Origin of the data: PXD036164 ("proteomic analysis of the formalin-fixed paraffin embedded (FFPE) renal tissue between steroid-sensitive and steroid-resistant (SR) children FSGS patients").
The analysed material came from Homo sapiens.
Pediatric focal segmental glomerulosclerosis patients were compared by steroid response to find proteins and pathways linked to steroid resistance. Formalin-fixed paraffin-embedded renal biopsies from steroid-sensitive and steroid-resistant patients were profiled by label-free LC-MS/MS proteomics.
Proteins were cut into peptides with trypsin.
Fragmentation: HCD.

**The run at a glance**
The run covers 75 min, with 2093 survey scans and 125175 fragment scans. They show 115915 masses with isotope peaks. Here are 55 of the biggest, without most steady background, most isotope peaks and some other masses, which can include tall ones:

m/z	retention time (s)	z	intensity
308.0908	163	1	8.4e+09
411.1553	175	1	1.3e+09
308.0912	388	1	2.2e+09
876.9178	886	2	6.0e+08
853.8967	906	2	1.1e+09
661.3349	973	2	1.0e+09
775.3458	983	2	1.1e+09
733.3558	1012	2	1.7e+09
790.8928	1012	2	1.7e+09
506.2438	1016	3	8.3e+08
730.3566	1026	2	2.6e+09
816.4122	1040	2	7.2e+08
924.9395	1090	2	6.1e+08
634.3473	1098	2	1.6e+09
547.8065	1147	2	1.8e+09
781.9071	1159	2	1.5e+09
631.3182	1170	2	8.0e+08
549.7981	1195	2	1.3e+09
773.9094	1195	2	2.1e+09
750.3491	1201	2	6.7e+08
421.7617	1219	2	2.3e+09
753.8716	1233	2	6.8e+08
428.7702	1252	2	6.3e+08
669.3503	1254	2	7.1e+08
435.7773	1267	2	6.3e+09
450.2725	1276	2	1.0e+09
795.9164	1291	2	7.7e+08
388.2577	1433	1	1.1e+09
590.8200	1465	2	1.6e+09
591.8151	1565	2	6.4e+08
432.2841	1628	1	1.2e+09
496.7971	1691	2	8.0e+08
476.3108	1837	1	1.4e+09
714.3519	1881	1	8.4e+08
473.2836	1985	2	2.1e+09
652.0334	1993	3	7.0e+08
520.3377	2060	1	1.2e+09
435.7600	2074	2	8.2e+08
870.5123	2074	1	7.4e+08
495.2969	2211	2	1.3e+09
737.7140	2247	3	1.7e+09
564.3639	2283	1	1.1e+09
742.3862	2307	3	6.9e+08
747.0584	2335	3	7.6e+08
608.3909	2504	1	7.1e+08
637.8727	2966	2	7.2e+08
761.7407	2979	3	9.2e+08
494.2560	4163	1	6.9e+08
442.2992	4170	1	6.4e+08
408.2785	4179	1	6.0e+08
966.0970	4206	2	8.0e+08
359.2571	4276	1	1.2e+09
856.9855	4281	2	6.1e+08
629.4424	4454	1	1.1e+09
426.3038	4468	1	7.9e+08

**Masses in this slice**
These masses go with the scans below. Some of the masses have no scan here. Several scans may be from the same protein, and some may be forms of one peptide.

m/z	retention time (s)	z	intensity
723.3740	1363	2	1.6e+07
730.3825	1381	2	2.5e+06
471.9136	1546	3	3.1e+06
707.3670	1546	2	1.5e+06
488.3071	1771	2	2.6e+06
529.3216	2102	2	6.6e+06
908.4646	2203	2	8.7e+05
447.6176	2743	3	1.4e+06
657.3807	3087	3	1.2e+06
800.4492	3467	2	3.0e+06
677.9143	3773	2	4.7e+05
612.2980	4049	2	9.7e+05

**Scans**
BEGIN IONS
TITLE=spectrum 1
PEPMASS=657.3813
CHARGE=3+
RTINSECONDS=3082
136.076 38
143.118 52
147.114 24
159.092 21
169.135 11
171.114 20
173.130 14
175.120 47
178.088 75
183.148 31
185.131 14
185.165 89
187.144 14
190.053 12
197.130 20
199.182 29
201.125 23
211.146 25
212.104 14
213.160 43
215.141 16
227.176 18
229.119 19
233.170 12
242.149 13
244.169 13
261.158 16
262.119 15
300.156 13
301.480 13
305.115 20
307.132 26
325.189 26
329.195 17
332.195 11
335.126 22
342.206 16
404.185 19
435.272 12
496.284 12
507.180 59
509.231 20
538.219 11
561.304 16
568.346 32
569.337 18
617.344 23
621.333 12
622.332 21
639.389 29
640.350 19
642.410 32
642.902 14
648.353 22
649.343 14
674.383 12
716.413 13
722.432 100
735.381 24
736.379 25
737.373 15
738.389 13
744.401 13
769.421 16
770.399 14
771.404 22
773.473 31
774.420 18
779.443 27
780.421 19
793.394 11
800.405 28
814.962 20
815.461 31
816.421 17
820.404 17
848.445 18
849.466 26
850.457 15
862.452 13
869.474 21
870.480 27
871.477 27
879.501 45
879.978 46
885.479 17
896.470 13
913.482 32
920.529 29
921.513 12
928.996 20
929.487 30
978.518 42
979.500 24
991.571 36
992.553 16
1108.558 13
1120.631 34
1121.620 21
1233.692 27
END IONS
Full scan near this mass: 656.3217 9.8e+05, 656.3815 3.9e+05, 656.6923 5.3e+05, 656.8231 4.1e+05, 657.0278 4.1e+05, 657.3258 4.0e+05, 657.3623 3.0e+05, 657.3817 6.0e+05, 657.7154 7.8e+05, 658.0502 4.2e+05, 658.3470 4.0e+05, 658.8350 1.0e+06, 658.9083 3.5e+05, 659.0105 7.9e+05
Best hit: IVEANPLLEAFGNAK[Dimethyl]TVR (prob. 0.80)
Identified fragments: {"y1": 175.12, "a2": 185.17, "b2": 213.16, "VEA internal": 300.16, "NPL internal": 325.19, "b3": 342.21, "y9(2+)": 496.28, "y11(2+)": 617.34, "y13(2+)": 722.43, "y7": 773.47, "y14(2+)": 779.44, "y15(2+)": 814.96, "y15(2+) 13C": 815.46, "y16-H2O(2+)": 870.48, "y8": 920.53, "y9": 991.57, "y10": 1120.63, "y11": 1233.69}

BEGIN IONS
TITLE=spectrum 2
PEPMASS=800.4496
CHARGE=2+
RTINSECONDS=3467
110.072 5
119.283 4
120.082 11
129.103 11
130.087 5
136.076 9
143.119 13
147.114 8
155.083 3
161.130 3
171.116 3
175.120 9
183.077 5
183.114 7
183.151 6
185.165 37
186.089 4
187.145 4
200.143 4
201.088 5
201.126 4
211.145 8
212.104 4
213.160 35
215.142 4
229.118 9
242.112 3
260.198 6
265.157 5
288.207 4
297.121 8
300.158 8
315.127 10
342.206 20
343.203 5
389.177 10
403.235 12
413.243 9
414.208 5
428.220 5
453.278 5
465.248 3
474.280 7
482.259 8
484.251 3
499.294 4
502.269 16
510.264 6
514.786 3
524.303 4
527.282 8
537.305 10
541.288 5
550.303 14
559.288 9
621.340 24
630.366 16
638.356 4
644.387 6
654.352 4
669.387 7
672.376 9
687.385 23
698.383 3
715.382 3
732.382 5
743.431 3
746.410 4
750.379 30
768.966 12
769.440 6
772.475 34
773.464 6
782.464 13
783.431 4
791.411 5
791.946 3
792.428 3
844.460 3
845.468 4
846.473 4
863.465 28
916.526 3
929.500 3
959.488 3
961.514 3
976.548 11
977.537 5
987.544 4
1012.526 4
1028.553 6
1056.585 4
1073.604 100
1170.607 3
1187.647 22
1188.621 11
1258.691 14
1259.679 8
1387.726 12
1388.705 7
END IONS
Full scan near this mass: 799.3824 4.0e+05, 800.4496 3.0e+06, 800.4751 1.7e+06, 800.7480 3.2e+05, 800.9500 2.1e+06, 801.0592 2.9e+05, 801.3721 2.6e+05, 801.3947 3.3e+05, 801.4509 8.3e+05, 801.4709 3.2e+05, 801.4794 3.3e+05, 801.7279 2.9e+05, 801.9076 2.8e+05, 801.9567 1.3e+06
Best hit: no confident match

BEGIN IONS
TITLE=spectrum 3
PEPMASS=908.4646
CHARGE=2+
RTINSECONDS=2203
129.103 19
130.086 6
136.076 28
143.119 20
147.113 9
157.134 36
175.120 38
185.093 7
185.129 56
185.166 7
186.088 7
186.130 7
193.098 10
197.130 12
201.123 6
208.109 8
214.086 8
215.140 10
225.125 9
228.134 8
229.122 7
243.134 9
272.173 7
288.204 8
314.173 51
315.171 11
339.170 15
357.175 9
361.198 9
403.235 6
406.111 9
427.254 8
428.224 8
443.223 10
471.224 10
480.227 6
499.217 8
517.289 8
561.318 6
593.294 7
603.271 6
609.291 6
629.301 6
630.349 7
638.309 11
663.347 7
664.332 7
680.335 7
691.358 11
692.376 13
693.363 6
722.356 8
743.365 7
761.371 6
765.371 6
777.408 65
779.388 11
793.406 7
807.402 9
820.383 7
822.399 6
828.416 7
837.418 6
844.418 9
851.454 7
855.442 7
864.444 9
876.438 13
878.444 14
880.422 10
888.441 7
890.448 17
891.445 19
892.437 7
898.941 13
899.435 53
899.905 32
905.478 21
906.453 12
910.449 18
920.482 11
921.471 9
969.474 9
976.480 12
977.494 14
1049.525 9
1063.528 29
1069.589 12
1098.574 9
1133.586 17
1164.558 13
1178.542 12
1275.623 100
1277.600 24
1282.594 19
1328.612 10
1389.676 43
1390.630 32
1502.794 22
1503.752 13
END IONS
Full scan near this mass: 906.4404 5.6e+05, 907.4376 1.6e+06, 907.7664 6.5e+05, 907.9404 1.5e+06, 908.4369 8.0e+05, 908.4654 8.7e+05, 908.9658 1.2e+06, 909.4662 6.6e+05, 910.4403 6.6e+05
Best hit: AIEINPDSAQPYK[Formyl]WR (prob. 0.90)
Identified fragments: {"immonium Y": 136.08, "a2": 157.13, "y1": 175.12, "b2": 185.13, "b2 13C": 186.13, "IE-CO internal": 215.14, "IE-H2O internal": 225.13, "IN internal": 228.13, "IE internal": 243.13, "b3": 314.17, "EIN-H2O internal": 339.17, "EIN internal": 357.18, "y2": 361.20, "b4": 427.25, "PDSAQ internal": 499.22, "y3": 517.29, "y10-H2O(2+)": 629.30, "y10(2+)": 638.31, "y12-NH3(2+)": 743.37, "y5": 777.41, "y13-H2O(2+)": 807.40, "b8-H2O": 822.40, "y6-NH3": 888.44, "precursor-H2O(2+)": 899.44, "y6": 905.48, "y8": 1063.53, "y9": 1178.54, "y10": 1275.62, "b12-NH3": 1282.59, "y11": 1389.68}

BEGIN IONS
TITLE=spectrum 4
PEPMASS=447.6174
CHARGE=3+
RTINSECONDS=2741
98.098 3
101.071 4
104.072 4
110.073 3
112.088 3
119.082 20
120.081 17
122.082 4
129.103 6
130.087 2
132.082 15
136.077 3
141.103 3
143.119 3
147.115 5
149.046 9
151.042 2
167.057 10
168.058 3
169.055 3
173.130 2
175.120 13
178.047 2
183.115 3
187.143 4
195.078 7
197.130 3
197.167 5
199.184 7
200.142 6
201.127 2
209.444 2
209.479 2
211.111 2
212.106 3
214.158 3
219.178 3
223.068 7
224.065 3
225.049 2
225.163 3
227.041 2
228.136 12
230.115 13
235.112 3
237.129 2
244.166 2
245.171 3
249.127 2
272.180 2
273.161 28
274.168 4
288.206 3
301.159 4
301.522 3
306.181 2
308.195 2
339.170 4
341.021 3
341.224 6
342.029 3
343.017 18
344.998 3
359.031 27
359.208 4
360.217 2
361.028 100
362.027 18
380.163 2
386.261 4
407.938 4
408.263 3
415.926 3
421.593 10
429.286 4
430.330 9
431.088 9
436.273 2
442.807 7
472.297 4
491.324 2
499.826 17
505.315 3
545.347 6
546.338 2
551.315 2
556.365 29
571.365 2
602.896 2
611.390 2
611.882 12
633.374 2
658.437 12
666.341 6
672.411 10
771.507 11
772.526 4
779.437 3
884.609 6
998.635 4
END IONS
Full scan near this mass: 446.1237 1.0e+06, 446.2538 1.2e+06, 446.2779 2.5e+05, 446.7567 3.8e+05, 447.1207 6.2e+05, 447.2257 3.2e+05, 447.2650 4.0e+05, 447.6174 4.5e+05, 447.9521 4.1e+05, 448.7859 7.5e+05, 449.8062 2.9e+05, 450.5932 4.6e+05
Best hit: no reliable match

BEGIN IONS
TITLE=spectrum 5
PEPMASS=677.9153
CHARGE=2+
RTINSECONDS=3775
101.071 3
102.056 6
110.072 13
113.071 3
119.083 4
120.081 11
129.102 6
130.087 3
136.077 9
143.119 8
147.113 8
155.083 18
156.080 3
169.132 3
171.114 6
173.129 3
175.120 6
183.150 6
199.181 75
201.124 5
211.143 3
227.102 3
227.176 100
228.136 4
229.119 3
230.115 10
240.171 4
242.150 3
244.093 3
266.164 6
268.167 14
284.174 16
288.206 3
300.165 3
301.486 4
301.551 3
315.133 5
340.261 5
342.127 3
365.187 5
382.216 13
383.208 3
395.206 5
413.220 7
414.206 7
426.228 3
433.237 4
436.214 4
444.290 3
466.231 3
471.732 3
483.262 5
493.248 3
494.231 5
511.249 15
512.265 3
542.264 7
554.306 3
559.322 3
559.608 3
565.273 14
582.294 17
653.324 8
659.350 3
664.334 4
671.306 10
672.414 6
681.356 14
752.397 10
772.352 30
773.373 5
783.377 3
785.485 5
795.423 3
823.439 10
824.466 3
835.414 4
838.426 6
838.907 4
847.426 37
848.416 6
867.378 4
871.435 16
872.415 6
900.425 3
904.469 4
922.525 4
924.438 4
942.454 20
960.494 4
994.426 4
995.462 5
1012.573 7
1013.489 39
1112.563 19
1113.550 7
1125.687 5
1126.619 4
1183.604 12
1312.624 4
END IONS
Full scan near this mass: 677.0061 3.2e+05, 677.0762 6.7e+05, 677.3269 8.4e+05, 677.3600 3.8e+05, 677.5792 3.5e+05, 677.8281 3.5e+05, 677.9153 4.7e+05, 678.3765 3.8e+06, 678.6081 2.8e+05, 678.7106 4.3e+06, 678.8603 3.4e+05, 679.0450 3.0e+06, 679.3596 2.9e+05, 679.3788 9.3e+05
Best hit: TQLNLLLDK[Formyl]LR (prob. 0.35)
Identified fragments: {"immonium Q": 101.07, "y1": 175.12, "b2": 230.12, "y2": 288.21, "y3": 444.29, "y4": 559.32, "y5": 672.41, "y6": 785.49, "y9": 1125.69}

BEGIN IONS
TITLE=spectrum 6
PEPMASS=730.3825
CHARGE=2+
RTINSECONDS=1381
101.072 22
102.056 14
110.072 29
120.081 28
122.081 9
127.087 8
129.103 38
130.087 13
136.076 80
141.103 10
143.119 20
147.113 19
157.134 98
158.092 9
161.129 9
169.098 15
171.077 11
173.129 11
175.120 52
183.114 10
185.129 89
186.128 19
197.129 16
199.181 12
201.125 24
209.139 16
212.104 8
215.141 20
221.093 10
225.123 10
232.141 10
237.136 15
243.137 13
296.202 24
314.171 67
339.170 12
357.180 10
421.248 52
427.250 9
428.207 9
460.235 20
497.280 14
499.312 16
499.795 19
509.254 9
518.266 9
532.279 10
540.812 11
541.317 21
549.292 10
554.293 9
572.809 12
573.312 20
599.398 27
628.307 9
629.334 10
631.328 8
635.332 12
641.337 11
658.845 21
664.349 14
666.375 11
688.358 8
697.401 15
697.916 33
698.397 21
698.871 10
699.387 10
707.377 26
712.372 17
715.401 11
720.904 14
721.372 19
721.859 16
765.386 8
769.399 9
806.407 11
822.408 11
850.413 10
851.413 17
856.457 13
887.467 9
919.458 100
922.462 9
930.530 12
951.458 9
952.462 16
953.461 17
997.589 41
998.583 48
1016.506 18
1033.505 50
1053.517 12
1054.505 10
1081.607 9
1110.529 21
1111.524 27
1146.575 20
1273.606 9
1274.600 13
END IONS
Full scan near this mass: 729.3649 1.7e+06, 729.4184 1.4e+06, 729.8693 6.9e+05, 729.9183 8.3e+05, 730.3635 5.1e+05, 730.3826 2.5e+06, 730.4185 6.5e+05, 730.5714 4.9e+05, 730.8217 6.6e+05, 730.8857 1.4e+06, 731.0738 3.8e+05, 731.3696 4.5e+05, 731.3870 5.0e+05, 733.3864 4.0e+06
Best hit: no peptide assigned

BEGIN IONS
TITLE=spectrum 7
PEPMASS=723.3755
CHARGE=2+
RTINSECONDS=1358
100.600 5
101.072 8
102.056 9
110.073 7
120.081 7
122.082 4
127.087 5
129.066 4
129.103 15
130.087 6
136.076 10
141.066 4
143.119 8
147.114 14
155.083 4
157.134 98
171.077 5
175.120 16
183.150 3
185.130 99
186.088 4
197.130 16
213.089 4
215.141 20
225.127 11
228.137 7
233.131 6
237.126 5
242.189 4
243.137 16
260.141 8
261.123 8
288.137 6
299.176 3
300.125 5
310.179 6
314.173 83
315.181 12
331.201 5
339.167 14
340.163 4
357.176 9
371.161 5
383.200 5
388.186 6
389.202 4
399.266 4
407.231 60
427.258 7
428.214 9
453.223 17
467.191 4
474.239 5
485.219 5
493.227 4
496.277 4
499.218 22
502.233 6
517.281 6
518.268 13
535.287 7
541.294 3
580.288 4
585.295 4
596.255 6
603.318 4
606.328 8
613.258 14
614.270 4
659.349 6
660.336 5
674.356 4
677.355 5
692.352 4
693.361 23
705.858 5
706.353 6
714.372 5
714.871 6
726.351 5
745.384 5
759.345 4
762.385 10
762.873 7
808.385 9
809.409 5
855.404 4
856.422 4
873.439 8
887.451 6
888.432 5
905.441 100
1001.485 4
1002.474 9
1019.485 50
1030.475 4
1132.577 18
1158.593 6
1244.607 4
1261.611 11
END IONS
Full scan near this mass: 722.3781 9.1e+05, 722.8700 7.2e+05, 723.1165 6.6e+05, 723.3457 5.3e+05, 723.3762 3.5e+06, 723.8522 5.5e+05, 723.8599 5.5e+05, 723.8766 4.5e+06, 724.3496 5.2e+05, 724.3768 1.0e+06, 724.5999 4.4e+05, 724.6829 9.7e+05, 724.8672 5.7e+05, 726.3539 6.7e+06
Relative to scan 3, the neutral mass is about 370.18 Da lighter. Recurring here: scan 3's b2, b3 and b4. Shifted by that mass: scan 3's y3 to 147.11 (y1 here), y5 to 407.23 (y3 here), y6 to 535.29 (y4 here), y8 to 693.36 (y6 here), y10 to 905.44 (y8 here).
Best hit: AIEINPDSAQPYK (prob. 0.99)
Identified fragments: {"immonium Q": 101.07, "immonium E": 102.06, "y1-H2O": 129.10, "y1-NH3": 130.09, "immonium Y": 136.08, "y1": 147.11, "a2": 157.13, "b2": 185.13, "PD internal": 213.09, "IE-CO internal": 215.14, "IN internal": 228.14, "PY-CO internal": 233.13, "IE internal": 243.14, "PY internal": 261.12, "y2": 310.18, "b3": 314.17, "EIN-H2O internal": 339.17, "EIN internal": 357.18, "PDSA internal": 371.16, "y3": 407.23, "b4": 427.26, "y8(2+)": 453.22, "PDSAQ internal": 499.22, "y4-H2O": 517.28, "y4-NH3": 518.27, "y4": 535.29, "y5": 606.33, "y6": 693.36, "precursor-H2O(2+)": 714.37, "precursor-H2O(2+) 13C": 714.87, "y7": 808.39, "y8": 905.44, "y9-H2O": 1001.49, "y9": 1019.49, "y10": 1132.58, "y11": 1261.61}

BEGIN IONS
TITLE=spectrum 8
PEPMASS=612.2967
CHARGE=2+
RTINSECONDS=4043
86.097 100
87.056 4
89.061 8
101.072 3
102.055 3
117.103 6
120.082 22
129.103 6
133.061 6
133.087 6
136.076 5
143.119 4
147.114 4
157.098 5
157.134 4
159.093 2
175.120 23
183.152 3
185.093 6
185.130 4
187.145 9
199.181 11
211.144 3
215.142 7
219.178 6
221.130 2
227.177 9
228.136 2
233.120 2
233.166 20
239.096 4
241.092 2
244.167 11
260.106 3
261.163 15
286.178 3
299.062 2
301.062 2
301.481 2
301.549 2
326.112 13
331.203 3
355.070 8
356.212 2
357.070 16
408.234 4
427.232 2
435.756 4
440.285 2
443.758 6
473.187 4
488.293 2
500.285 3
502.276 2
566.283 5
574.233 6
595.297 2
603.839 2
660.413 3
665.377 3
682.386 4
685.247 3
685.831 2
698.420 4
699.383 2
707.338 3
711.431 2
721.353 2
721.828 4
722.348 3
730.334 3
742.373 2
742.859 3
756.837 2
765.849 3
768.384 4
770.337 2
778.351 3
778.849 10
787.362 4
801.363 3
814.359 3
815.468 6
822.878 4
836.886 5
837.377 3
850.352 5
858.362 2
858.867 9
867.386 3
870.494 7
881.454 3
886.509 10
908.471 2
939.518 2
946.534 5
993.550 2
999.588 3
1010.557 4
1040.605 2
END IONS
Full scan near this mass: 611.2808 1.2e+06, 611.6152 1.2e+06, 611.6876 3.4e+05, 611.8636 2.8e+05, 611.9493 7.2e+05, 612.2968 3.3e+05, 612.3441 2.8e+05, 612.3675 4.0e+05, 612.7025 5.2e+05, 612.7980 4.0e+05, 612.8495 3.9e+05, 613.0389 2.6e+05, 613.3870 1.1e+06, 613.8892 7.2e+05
Best hit: LFIFETFC[Trioxidation]R (prob. 0.70)
Identified fragments: {"immonium L/I": 86.10, "immonium E": 102.06, "immonium F": 120.08, "y1": 175.12, "a2": 233.17, "b2": 261.16, "y2": 326.11, "FIF internal": 408.23, "y3": 473.19, "y4": 574.23, "y6": 850.35}

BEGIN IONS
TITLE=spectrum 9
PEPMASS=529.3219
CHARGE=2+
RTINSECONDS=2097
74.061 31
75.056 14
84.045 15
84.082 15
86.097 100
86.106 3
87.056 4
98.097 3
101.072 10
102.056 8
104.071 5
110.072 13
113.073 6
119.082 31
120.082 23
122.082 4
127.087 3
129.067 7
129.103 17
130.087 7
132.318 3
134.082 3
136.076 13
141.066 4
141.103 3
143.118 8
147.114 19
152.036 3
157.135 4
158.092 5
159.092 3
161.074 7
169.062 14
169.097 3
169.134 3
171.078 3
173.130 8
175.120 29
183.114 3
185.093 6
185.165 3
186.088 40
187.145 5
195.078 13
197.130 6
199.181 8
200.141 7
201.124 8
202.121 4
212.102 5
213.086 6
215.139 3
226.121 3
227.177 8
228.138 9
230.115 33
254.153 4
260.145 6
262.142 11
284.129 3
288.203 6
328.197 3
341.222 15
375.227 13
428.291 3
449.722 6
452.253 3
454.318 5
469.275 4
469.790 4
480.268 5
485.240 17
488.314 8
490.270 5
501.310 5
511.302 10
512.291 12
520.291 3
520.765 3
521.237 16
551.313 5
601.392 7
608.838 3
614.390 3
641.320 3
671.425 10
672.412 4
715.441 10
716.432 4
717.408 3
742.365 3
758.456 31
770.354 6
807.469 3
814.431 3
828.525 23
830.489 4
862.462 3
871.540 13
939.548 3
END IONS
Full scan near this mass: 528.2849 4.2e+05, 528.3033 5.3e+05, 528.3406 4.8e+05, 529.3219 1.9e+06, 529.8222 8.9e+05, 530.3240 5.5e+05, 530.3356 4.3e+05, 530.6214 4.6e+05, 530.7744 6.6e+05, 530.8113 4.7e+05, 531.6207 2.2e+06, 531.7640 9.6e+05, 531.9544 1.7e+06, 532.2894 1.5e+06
Best hit: TQLNLLLDK (prob. 0.99)
Identified fragments: {"a1": 74.06, "immonium Q-NH3": 84.05, "immonium K-NH3": 84.08, "immonium L/I": 86.10, "immonium N": 87.06, "immonium Q": 101.07, "y1-H2O": 129.10, "y1-NH3": 130.09, "y1": 147.11, "a2": 202.12, "b2-H2O": 212.10, "b2-NH3": 213.09, "b2": 230.12, "y2": 262.14, "LNL internal": 341.22, "y3": 375.23, "y8-H2O(2+)": 469.79, "y4": 488.31, "y5": 601.39, "y6": 715.44, "y7": 828.53, "y8-NH3": 939.55}

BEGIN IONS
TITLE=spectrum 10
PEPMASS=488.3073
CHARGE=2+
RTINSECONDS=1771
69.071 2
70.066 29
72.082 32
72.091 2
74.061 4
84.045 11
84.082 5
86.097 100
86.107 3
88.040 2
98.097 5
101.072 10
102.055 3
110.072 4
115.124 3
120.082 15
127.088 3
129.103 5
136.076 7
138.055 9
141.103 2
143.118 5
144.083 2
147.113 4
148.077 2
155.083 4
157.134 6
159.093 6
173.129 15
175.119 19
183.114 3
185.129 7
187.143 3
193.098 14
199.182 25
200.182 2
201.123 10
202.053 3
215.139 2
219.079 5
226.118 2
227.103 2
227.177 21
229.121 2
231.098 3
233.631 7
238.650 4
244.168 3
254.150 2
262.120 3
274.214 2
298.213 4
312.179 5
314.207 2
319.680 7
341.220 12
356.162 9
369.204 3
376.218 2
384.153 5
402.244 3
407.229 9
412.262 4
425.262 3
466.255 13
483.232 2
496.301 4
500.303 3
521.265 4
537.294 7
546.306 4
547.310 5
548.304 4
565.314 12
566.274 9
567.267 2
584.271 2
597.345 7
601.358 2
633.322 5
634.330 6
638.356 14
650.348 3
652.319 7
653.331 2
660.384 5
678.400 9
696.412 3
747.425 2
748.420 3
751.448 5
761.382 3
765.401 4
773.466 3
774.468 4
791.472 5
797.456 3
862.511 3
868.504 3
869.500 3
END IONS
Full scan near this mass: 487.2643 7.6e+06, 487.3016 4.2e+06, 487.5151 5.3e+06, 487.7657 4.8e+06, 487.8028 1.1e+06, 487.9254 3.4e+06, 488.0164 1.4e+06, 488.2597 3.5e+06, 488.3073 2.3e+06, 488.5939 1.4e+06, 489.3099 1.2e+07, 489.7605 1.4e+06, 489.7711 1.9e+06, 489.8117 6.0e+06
Best hit: LAILYAK[Formyl]R (prob. 0.75)
Identified fragments: {"immonium L/I": 86.10, "immonium Y": 136.08, "a2": 157.13, "y1": 175.12, "b2": 185.13, "b3": 298.21, "y3": 402.24, "y4": 565.31, "y5": 678.40, "y6": 791.47, "y7": 862.51}

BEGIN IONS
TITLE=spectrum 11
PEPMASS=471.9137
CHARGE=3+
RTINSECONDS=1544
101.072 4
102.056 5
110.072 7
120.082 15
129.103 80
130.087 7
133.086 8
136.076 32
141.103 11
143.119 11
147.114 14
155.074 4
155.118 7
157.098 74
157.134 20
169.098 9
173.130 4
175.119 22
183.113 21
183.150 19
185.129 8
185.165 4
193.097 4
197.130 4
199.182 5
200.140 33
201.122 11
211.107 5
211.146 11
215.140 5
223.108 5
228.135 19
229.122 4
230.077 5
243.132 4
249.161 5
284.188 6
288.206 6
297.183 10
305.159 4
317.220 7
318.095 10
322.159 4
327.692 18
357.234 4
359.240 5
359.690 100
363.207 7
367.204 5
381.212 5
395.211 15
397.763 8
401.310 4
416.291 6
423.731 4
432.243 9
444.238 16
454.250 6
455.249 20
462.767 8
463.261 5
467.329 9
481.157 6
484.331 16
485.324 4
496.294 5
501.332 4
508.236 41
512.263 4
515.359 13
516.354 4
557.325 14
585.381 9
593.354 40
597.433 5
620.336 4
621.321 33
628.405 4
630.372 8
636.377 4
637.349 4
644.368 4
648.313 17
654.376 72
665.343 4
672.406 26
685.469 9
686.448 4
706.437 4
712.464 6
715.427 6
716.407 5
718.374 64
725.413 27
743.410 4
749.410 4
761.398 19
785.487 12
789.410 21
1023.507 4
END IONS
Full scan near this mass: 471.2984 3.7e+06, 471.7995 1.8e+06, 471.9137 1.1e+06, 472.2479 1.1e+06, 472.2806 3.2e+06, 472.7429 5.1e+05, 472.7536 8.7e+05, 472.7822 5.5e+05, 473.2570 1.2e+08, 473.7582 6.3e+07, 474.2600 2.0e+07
Best hit: NLYSDDIPHALR (prob. 0.99)
Identified fragments: {"immonium H": 110.07, "immonium Y": 136.08, "y1": 175.12, "a2": 200.14, "b2-NH3": 211.11, "b2": 228.14, "y2": 288.21, "y5(2+)": 297.18, "y3": 359.24, "a3": 363.21, "y4": 496.29, "y9(2+)": 512.26, "y5": 593.35, "y6": 706.44, "y9": 1023.51}

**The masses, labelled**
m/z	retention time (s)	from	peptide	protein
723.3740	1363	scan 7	AIEINPDSAQPYK	ST13 (or a close relative)
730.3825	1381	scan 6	unknown	-
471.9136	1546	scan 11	NLYSDDIPHALR	EIF3E
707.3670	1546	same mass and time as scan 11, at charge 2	NLYSDDIPHALR	EIF3E
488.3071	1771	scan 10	LAILYAK[Formyl]R (uncertain)	ST13 (or a close relative), if the peptide is right
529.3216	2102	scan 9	TQLNLLLDK	MYO6
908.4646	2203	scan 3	AIEINPDSAQPYK[Formyl]WR	ST13 (or a close relative)
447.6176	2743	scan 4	unknown	-
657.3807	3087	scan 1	IVEANPLLEAFGNAK[Dimethyl]TVR (uncertain)	MYO6, if the peptide is right
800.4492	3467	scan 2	unknown	-
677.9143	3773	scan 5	TQLNLLLDK[Formyl]LR (only a guess)	MYO6, if the peptide is right
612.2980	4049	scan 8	LFIFETFC[Trioxidation]R (uncertain)	EIF3E, if the peptide is right

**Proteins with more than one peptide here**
- Scans 3 and 7: 2 peptides of Hsc70-interacting protein (ST13, P50502). These scans cover residues 174-188 of its 369 residues. Each could also come from a close relative. Scan 10 may belong here too.